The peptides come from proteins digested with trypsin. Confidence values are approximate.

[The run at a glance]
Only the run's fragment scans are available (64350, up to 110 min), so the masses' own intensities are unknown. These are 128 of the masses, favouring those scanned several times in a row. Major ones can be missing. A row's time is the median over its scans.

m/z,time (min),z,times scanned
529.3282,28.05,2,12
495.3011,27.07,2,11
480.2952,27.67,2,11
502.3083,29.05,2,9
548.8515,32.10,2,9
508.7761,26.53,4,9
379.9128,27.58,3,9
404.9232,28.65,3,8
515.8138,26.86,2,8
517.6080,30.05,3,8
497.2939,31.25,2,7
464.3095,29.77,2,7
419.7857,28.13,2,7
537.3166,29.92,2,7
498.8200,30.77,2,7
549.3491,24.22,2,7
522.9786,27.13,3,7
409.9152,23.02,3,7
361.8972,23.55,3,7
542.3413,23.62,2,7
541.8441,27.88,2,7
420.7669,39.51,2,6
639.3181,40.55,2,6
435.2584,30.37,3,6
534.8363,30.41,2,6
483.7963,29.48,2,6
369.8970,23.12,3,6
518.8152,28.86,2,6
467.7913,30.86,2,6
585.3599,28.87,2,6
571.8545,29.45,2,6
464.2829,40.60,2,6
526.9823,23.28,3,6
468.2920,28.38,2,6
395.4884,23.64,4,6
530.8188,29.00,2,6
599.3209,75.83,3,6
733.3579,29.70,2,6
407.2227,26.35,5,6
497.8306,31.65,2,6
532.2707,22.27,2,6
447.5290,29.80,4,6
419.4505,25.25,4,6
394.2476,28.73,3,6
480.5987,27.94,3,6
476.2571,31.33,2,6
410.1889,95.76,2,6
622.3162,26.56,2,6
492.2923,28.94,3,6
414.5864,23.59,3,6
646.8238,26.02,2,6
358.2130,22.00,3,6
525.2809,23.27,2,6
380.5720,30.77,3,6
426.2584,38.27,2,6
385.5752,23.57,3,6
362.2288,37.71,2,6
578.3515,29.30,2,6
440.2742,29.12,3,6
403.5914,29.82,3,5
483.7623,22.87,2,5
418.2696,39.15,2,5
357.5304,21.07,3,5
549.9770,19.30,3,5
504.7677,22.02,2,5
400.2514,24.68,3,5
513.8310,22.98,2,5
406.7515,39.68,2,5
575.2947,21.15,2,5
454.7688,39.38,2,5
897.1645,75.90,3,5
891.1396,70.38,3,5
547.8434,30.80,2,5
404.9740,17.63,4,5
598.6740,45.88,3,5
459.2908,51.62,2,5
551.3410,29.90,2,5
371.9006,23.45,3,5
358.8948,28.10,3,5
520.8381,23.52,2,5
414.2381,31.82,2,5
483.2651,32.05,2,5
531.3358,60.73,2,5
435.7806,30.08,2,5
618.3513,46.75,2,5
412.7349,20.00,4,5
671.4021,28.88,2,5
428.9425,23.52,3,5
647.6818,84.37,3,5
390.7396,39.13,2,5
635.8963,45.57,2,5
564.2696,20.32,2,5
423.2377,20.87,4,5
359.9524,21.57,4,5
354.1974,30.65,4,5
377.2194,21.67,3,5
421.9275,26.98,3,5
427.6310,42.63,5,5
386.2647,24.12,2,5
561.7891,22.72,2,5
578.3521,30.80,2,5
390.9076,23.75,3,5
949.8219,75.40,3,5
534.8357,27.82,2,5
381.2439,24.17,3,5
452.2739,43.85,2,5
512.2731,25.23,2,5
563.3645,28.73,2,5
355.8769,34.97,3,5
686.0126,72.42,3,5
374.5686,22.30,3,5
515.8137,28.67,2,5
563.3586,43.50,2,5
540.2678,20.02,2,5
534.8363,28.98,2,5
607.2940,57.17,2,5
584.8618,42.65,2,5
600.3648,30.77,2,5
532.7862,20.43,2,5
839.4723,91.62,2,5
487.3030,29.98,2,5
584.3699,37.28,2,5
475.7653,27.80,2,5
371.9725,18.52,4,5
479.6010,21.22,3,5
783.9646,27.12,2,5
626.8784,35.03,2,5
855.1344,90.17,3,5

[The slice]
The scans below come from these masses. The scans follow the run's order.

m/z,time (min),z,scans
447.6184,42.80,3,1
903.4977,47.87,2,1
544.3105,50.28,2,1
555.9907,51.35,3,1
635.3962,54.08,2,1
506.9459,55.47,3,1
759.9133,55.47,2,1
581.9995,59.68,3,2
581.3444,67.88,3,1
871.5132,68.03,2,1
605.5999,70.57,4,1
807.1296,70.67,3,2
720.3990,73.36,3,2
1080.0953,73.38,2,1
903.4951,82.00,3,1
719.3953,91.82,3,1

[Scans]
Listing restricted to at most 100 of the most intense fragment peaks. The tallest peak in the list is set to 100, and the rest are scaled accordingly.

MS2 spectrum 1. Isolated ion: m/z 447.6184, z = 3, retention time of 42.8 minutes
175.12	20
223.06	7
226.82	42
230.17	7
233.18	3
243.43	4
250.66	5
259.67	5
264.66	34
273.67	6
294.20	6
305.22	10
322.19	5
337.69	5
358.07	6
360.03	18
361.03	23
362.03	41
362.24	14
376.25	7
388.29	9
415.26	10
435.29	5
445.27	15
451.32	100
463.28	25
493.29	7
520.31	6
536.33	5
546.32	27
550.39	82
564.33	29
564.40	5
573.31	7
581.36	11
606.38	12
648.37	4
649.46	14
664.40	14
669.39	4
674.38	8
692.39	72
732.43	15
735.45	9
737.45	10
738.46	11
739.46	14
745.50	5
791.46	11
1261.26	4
Peptide candidates:
  (tmtpro)-GTTQVVK(tmtpro): 0.99
What each peak is: 305.22 -> cleaved tag; 362.24 -> b1; 435.29 -> a2; 445.27 -> b2-H2O; 451.32 -> y1; 463.28 -> b2; 536.33 -> a3; 546.32 -> b3-H2O; 550.39 -> y2; 564.33 -> b3; 649.46 -> y3; 664.40 -> a4; 674.38 -> b4-H2O; 692.39 -> b4; 791.46 -> b5

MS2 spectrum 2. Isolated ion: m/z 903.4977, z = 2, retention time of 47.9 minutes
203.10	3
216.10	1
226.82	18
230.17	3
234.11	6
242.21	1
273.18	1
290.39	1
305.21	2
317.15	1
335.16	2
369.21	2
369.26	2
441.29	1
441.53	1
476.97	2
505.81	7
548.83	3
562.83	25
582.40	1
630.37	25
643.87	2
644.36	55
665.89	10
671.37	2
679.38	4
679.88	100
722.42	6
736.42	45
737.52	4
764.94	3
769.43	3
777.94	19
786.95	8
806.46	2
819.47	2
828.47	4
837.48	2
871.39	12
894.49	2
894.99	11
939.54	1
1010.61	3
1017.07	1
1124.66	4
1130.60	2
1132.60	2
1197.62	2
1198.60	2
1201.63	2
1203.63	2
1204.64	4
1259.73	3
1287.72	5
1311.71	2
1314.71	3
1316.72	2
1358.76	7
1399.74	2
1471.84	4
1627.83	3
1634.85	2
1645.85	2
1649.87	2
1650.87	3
Peptide candidates:
  (tmtpro)-K(tmtpro)GSENYALTTN: 0.99
What each peak is: 203.10 -> internal-TT; 216.10 -> y2-H2O; 234.11 -> y2; 305.21 -> cleaved tag; 317.15 -> y3-H2O; 335.16 -> y3; 562.83 -> b5^2; 644.36 -> b6^2; 671.37 -> b7-NH3^2; 679.88 -> b7^2; 736.42 -> b8^2; 737.52 -> b1; 777.94 -> b9-H2O^2; 786.95 -> b9^2; 828.47 -> b10-H2O^2; 837.48 -> b10^2; 894.49 -> prec-H2O^2; 894.99 -> prec-NH3^2; 1010.61 -> b4; 1124.66 -> b5; 1259.73 -> a6; 1287.72 -> b6; 1358.76 -> b7; 1471.84 -> b8

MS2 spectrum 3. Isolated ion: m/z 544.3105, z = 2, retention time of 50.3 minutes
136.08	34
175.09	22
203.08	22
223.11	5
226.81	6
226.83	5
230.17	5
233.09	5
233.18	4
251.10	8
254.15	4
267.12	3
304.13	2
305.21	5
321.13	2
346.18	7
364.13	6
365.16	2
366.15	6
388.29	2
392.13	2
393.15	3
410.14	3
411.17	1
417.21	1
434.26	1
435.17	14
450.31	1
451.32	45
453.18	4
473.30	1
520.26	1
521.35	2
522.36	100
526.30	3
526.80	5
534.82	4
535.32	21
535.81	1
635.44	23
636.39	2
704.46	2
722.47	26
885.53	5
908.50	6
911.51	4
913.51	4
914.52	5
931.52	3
Peptide candidates:
  AMYSIAK(tmtpro): 0.98
What each peak is: 136.08 -> imm Y; 175.09 -> a2; 203.08 -> b2; 223.11 -> internal-YS-CO; 233.09 -> internal-YS-H2O; 251.10 -> internal-YS; 305.21 -> cleaved tag; 366.15 -> b3; 435.17 -> b4-H2O; 451.32 -> y1; 453.18 -> b4; 522.36 -> y2; 635.44 -> y3; 704.46 -> y4-H2O; 722.47 -> y4; 885.53 -> y5

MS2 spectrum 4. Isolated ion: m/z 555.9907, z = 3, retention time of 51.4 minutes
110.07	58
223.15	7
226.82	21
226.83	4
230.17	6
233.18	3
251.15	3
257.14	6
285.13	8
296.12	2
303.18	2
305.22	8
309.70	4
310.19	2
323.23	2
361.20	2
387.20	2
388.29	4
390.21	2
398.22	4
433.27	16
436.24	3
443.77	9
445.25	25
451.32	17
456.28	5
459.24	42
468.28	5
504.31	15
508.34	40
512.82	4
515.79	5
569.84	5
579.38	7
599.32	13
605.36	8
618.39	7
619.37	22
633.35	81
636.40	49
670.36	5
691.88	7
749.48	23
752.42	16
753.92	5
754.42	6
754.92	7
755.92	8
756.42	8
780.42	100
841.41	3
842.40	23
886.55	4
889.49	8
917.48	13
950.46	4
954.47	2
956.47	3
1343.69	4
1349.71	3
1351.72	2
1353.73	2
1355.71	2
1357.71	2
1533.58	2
Peptide candidates:
  (tmtpro)-QAEFHIQGK(tmtpro): 0.99
What each peak is: 110.07 -> imm H; 223.15 -> internal-HI-CO; 251.15 -> internal-HI; 257.14 -> internal-FH-CO; 285.13 -> internal-FH; 305.22 -> cleaved tag; 310.19 -> y3-NH3^2; 398.22 -> internal-FHI; 433.27 -> b1; 443.77 -> y5^2; 451.32 -> y1; 459.24 -> b5^2; 504.31 -> b2; 508.34 -> y2; 515.79 -> b6^2; 599.32 -> b8-H2O^2; 605.36 -> a3; 618.39 -> y3-H2O; 619.37 -> y3-NH3; 633.35 -> b3; 636.40 -> y3; 749.48 -> y4; 752.42 -> a4; 780.42 -> b4; 886.55 -> y5; 889.49 -> a5; 917.48 -> b5

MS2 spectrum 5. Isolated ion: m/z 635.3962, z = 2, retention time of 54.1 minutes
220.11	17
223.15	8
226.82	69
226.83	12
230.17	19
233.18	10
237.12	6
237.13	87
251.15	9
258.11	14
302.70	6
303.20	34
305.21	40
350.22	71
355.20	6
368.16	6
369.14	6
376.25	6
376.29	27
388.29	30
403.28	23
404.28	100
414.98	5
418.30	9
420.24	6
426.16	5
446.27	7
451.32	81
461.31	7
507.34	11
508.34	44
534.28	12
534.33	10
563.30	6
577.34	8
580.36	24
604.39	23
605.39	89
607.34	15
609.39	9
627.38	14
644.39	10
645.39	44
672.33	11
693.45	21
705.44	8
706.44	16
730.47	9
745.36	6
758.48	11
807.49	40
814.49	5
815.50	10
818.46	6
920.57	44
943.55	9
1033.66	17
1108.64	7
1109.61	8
Peptide candidates:
  VHIINLEK(tmtpro): 0.99
What each peak is: 237.13 -> b2; 305.21 -> cleaved tag; 350.22 -> b3; 451.32 -> y1; 577.34 -> b5; 580.36 -> y2; 693.45 -> y3; 807.49 -> y4; 920.57 -> y5; 1033.66 -> y6

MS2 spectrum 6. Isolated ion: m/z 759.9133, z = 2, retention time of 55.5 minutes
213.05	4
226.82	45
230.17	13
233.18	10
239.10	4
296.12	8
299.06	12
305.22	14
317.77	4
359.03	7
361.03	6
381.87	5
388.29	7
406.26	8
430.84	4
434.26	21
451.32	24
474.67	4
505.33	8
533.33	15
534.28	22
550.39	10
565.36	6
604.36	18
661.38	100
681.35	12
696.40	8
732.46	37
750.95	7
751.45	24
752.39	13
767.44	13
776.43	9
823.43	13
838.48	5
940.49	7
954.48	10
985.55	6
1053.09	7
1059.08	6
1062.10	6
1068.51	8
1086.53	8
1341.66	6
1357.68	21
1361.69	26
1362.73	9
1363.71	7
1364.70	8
Peptide candidates:
  (tmtpro)-NDFAAMNK(tmtpro): 0.99
What each peak is: 305.22 -> cleaved tag; 451.32 -> y1; 534.28 -> b2; 565.36 -> y2; 681.35 -> b3; 696.40 -> y3; 752.39 -> b4; 767.44 -> y4; 823.43 -> b5; 838.48 -> y5; 954.48 -> b6; 985.55 -> y6; 1068.51 -> b7

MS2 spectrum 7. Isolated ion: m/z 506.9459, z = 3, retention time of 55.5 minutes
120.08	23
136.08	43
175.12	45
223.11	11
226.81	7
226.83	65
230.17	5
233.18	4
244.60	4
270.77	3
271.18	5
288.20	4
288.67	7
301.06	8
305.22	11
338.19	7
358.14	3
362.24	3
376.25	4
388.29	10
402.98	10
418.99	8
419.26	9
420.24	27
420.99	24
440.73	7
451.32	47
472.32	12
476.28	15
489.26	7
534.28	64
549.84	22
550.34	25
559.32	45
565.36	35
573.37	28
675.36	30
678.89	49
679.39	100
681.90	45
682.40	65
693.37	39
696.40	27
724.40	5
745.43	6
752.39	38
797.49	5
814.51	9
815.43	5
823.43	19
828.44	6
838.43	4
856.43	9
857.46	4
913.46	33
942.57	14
Same neutral mass as scan 6, in a different charge state and at about the same time. Recurring here: scan 6's b2, b4, b5, y1, y2 and y3.
Peptide candidates:
  (tmtpro)-NDFAAMNK(tmtpro): 0.99
What each peak is: 120.08 -> imm F; 305.22 -> cleaved tag; 419.26 -> b1; 451.32 -> y1; 534.28 -> b2; 565.36 -> y2; 696.40 -> y3; 724.40 -> a4; 752.39 -> b4; 823.43 -> b5
Likely interfering peptide: (tmtpro)-DRQQLTALIR, charge 3, m/z 506.64; its peaks: 175.12 -> y1; 288.20 -> y2; 472.32 -> y4; 573.37 -> y5; 814.51 -> y7; 942.57 -> y8

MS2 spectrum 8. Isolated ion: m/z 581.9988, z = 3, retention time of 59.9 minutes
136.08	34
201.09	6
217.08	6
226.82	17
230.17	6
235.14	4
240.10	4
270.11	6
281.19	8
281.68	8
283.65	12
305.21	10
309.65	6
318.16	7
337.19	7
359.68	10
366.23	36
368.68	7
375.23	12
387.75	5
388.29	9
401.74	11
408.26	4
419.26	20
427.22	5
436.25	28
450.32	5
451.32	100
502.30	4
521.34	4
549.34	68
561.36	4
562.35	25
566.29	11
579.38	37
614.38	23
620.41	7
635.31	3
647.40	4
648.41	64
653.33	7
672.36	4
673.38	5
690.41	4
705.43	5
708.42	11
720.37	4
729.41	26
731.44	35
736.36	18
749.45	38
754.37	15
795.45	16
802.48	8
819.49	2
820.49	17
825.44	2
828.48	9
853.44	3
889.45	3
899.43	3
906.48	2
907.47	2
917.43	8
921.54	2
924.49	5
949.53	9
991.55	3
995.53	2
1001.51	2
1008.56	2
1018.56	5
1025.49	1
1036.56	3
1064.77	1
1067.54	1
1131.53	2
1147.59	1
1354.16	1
Peptide candidates:
  (tmtpro)-MLVTAESEQK(tmtpro): 0.99
What each peak is: 201.09 -> internal-AE; 217.08 -> internal-ES; 281.68 -> y2-NH3^2; 305.21 -> cleaved tag; 408.26 -> a1; 436.25 -> b1; 451.32 -> y1; 521.34 -> a2; 549.34 -> b2; 562.35 -> y2-NH3; 579.38 -> y2; 620.41 -> a3; 648.41 -> b3; 690.41 -> y3-H2O; 708.42 -> y3; 731.44 -> b4-H2O; 749.45 -> b4; 795.45 -> y4; 802.48 -> b5-H2O; 820.49 -> b5; 906.48 -> y5-H2O; 907.47 -> y5-NH3; 921.54 -> a6; 924.49 -> y5; 949.53 -> b6; 995.53 -> y6; 1018.56 -> b7-H2O; 1036.56 -> b7; 1147.59 -> b8-H2O

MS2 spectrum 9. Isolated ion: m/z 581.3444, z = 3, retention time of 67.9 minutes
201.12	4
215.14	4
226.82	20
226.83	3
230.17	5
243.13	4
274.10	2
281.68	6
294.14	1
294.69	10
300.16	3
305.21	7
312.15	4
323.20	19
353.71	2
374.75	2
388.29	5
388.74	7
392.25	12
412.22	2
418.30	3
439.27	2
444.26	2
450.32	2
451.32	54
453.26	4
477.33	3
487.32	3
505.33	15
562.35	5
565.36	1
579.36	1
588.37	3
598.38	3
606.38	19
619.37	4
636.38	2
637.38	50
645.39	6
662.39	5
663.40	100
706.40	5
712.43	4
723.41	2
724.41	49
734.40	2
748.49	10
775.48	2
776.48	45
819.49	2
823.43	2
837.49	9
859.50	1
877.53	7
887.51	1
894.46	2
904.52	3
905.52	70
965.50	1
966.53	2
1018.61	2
Peptide candidates:
  (tmtpro)-SITGLELSGEK(tmtpro): 0.95
What each peak is: 201.12 -> internal-LS; 215.14 -> internal-IT; 243.13 -> internal-LE; 274.10 -> internal-SGE; 281.68 -> y2-H2O^2; 300.16 -> internal-GLE; 305.21 -> cleaved tag; 353.71 -> y4-H2O^2; 392.25 -> b1; 451.32 -> y1; 477.33 -> a2; 487.32 -> b2-H2O; 505.33 -> b2; 562.35 -> y2-H2O; 588.37 -> b3-H2O; 606.38 -> b3; 619.37 -> y3-H2O; 637.38 -> y3; 645.39 -> b4-H2O; 663.40 -> b4; 706.40 -> y4-H2O; 724.41 -> y4; 748.49 -> a5; 776.48 -> b5; 819.49 -> y5-H2O; 837.49 -> y5; 877.53 -> a6; 887.51 -> b6-H2O; 905.52 -> b6; 966.53 -> y6; 1018.61 -> b7

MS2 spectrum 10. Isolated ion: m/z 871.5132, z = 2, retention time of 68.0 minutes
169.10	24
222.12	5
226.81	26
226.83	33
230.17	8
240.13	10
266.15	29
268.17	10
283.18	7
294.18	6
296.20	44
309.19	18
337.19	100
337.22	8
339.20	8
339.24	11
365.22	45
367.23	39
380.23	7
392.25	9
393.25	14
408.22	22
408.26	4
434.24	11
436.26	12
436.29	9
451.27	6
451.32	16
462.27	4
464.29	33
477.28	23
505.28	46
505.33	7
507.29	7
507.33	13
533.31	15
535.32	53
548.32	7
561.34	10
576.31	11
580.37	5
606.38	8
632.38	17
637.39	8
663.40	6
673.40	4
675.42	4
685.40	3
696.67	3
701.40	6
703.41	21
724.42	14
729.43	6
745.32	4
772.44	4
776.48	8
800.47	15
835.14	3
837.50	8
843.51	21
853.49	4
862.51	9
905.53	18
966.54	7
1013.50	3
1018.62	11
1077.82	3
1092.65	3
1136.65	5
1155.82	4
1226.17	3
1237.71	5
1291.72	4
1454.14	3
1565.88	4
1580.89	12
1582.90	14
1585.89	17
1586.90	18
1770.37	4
Same neutral mass as scan 9, at another charge and at about the same time. The peaks in common include that scan's b5, b6, b7, y1, y3, y4, y5 and y6.
Peptide candidates:
  (tmtpro)-SITGLELSGEK(tmtpro): 0.85
What each peak is: 392.25 -> b1; 451.32 -> y1; 505.33 -> b2; 580.37 -> y2; 606.38 -> b3; 637.39 -> y3; 663.40 -> b4; 724.42 -> y4; 776.48 -> b5; 837.50 -> y5; 862.51 -> prec-H2O^2; 905.53 -> b6; 966.54 -> y6; 1018.62 -> b7; 1136.65 -> y8; 1237.71 -> y9; 1291.72 -> b10

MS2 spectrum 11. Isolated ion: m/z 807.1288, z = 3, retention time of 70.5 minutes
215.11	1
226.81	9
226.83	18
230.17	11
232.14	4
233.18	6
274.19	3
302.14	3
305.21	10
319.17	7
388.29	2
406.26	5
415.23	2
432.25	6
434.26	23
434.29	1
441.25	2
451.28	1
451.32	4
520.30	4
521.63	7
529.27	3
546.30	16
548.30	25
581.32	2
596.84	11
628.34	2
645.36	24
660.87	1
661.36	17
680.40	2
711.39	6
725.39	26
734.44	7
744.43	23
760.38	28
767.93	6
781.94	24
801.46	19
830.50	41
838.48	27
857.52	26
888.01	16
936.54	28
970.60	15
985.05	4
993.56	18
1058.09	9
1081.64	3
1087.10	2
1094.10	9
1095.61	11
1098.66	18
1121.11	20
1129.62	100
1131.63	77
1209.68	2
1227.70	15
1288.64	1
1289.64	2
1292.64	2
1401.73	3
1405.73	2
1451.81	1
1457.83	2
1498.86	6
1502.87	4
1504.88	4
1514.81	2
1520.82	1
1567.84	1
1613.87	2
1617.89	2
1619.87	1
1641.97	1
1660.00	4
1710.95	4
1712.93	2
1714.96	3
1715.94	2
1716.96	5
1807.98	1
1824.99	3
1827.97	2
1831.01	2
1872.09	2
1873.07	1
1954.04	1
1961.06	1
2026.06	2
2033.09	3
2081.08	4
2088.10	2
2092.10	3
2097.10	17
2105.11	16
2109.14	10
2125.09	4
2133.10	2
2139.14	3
Peptide candidates:
  (tmtpro)-ENPDK(tmtpro)EQLLVVNLSGR: 0.99
What each peak is: 215.11 -> y2-NH3; 232.14 -> y2; 302.14 -> y3-NH3; 305.21 -> cleaved tag; 319.17 -> y3; 406.26 -> a1; 415.23 -> y4-NH3; 432.25 -> y4; 434.26 -> b1; 520.30 -> a2; 529.27 -> y5-NH3; 546.30 -> y5; 548.30 -> b2; 596.84 -> b5^2; 628.34 -> y6-NH3; 661.36 -> b6^2; 725.39 -> b7^2; 744.43 -> y7; 760.38 -> b4; 781.94 -> b8^2; 801.46 -> prec-NH3^3; 830.50 -> y12^2; 838.48 -> b9^2; 857.52 -> y8; 888.01 -> b10^2; 936.54 -> y14^2; 970.60 -> y9; 985.05 -> y15-NH3^2; 993.56 -> y15^2; 1081.64 -> y10-NH3; 1098.66 -> y10; 1227.70 -> y11; 1660.00 -> y12; 1872.09 -> y14

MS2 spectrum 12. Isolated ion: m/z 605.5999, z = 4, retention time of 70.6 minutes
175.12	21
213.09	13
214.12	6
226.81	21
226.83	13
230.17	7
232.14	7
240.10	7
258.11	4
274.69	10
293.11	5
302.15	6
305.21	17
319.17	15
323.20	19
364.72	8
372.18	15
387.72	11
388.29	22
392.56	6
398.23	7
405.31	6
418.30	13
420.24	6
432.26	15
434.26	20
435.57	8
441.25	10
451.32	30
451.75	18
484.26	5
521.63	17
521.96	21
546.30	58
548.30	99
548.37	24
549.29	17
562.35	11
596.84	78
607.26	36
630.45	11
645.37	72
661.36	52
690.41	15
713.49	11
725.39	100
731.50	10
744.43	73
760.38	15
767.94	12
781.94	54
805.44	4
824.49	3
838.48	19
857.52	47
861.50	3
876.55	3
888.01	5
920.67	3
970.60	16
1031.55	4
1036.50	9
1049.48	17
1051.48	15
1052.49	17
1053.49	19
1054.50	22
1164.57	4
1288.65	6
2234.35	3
Same neutral mass as scan 11, at another charge and at about the same time. The peaks in common include scan 11's b10^2, y2, y3, y4, y5, y7, y8 and y9.
Peptide candidates:
  (tmtpro)-ENPDK(tmtpro)EQLLVVNLSGR: 0.99
What each peak is: 175.12 -> y1; 213.09 -> internal-PD; 214.12 -> internal-VN; 232.14 -> y2; 240.10 -> internal-EQ-H2O; 258.11 -> internal-EQ; 302.15 -> y3-NH3; 305.21 -> cleaved tag; 319.17 -> y3; 432.26 -> y4; 434.26 -> b1; 546.30 -> y5; 548.30 -> b2; 562.35 -> internal-K(tmtpro)E; 596.84 -> b5^2; 661.36 -> b6^2; 690.41 -> internal-K(tmtpro)EQ; 725.39 -> b7^2; 744.43 -> y7; 760.38 -> b4; 781.94 -> b8^2; 805.44 -> internal-DK(tmtpro)EQ; 838.48 -> b9^2; 857.52 -> y8; 888.01 -> b10^2; 970.60 -> y9

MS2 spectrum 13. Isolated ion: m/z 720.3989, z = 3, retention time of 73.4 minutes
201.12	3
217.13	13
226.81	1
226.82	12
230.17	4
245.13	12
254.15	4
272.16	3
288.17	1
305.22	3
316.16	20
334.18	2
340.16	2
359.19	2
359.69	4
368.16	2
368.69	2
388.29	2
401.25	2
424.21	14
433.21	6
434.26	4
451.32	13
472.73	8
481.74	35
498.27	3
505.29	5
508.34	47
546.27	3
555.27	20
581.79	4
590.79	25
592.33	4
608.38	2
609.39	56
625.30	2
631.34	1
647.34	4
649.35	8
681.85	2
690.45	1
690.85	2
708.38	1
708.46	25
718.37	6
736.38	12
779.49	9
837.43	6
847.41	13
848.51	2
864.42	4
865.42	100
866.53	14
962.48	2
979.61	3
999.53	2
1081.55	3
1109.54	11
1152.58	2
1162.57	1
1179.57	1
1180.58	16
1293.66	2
Peptide candidates:
  (tmtpro)-EASGSEPFAISAVTGK(tmtpro): 0.99
What each peak is: 201.12 -> internal-IS; 217.13 -> internal-PF-CO; 245.13 -> internal-PF; 254.15 -> internal-AIS-H2O; 272.16 -> internal-AIS; 305.22 -> cleaved tag; 316.16 -> internal-PFA; 359.19 -> internal-SAVT; 434.26 -> b1; 451.32 -> y1; 505.29 -> b2; 508.34 -> y2; 592.33 -> b3; 609.39 -> y3; 631.34 -> b4-H2O; 649.35 -> b4; 690.45 -> y4-H2O; 708.38 -> a5; 708.46 -> y4; 718.37 -> b5-H2O; 736.38 -> b5; 779.49 -> y5; 837.43 -> a6; 847.41 -> b6-H2O; 848.51 -> y6-H2O; 865.42 -> b6; 866.53 -> y6; 962.48 -> b7; 979.61 -> y7; 1081.55 -> a8; 1109.54 -> b8; 1152.58 -> a9; 1162.57 -> b9-H2O; 1180.58 -> b9; 1293.66 -> b10

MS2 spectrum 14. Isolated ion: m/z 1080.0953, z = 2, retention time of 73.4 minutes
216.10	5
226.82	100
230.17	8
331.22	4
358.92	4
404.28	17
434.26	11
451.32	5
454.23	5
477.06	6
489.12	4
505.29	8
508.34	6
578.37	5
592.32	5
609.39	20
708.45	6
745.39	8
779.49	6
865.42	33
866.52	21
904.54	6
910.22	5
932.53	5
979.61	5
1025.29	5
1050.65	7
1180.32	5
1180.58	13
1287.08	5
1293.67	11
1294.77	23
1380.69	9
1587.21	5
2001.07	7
The same neutral mass as scan 13, at another charge and at about the same time. The peaks in common include scan 13's b10, y1, y2, y3, y4, y5, y6 and y7.
Peptide candidates:
  (tmtpro)-EASGSEPFAISAVTGK(tmtpro): 0.99
What each peak is: 216.10 -> internal-ASG; 434.26 -> b1; 451.32 -> y1; 505.29 -> b2; 508.34 -> y2; 592.32 -> b3; 609.39 -> y3; 708.45 -> y4; 779.49 -> y5; 865.42 -> b6; 866.52 -> y6; 979.61 -> y7; 1050.65 -> y8; 1180.58 -> b9; 1293.67 -> b10; 1294.77 -> y10; 1380.69 -> b11

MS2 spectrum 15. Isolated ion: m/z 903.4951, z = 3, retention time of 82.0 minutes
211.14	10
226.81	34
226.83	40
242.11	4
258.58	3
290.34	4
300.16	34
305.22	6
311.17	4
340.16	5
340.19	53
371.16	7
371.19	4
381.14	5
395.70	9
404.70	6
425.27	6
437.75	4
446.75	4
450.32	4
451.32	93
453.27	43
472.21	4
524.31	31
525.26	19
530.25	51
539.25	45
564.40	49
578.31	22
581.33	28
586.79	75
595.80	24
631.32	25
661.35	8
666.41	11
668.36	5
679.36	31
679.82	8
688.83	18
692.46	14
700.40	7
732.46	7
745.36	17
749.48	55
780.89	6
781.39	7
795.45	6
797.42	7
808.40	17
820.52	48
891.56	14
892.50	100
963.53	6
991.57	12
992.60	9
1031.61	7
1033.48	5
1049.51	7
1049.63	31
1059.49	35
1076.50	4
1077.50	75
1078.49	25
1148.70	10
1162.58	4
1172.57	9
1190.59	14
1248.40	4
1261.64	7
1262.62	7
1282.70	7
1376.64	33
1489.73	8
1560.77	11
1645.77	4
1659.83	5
Peptide candidates:
  (tmtpro)-SGETED(-h2o)ATIADLAVGTAAGQIK(tmtpro): 0.45
  (tmtpro)-SGETEDAT(-h2o)IADLAVGTAAGQIK(tmtpro): 0.45
These differ only in where the modification sits.
What each peak is, taking the likeliest candidate: 300.16 -> internal-IAD; 305.22 -> cleaved tag; 371.19 -> internal-ADLA; 451.32 -> y1; 564.40 -> y2; 578.31 -> b3; 661.35 -> b4-H2O; 679.36 -> b4; 692.46 -> y3; 732.46 -> y4-NH3; 749.48 -> y4; 808.40 -> b5; 820.52 -> y5; 891.56 -> y6; 992.60 -> y7; 1031.61 -> y8-H2O; 1049.51 -> a8; 1049.63 -> y8; 1059.49 -> b8-H2O; 1077.50 -> b8; 1148.70 -> y9; 1172.57 -> b9-H2O; 1190.59 -> b9; 1376.64 -> b11; 1489.73 -> b12; 1560.77 -> b13; 1659.83 -> b14

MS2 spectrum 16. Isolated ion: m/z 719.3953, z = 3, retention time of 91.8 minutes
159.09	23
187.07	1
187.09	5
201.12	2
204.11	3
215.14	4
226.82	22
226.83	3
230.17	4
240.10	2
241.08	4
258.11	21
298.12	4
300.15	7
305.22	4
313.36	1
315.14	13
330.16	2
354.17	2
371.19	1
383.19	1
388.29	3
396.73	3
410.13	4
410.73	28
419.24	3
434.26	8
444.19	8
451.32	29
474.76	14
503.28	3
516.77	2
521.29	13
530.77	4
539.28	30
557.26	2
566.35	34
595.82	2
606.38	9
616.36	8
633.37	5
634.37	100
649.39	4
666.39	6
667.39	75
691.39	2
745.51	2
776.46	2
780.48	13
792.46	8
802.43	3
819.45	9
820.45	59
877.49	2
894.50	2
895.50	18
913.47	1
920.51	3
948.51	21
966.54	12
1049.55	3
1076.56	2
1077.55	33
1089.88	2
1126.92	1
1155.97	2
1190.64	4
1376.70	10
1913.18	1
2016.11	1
Peptide candidates:
  (tmtpro)-ESLWQELADITDK(tmtpro): 0.99
What each peak is: 159.09 -> imm W; 187.07 -> internal-AD; 201.12 -> internal-SL; 215.14 -> internal-IT; 240.10 -> internal-QE-H2O; 258.11 -> internal-QE; 300.15 -> internal-LAD; 305.22 -> cleaved tag; 315.14 -> internal-WQ; 330.16 -> internal-DIT; 371.19 -> internal-QEL; 434.26 -> b1; 444.19 -> internal-WQE; 451.32 -> y1; 503.28 -> b2-H2O; 521.29 -> b2; 566.35 -> y2; 606.38 -> a3; 616.36 -> b3-H2O; 634.37 -> b3; 649.39 -> y3-H2O; 667.39 -> y3; 780.48 -> y4; 792.46 -> a4; 820.45 -> b4; 877.49 -> y5-H2O; 895.50 -> y5; 920.51 -> a5; 948.51 -> b5; 966.54 -> y6; 1049.55 -> a6; 1077.55 -> b6; 1190.64 -> b7; 1376.70 -> b9

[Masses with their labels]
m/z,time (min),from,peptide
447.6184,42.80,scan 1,(tmtpro)-GTTQVVK(tmtpro)
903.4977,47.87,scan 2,(tmtpro)-K(tmtpro)GSENYALTTN
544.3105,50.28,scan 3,AMYSIAK(tmtpro)
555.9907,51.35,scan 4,(tmtpro)-QAEFHIQGK(tmtpro)
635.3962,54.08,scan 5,VHIINLEK(tmtpro)
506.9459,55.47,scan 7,(tmtpro)-NDFAAMNK(tmtpro)
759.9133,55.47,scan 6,(tmtpro)-NDFAAMNK(tmtpro)
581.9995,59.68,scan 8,(tmtpro)-MLVTAESEQK(tmtpro)
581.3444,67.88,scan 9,(tmtpro)-SITGLELSGEK(tmtpro)
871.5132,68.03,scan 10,(tmtpro)-SITGLELSGEK(tmtpro)
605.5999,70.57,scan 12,(tmtpro)-ENPDK(tmtpro)EQLLVVNLSGR
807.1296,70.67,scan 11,(tmtpro)-ENPDK(tmtpro)EQLLVVNLSGR
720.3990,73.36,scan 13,(tmtpro)-EASGSEPFAISAVTGK(tmtpro)
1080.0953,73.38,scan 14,(tmtpro)-EASGSEPFAISAVTGK(tmtpro)
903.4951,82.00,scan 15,(tmtpro)-SGETED(-h2o)ATIADLAVGTAAGQIK(tmtpro) (site uncertain)
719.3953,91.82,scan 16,(tmtpro)-ESLWQELADITDK(tmtpro)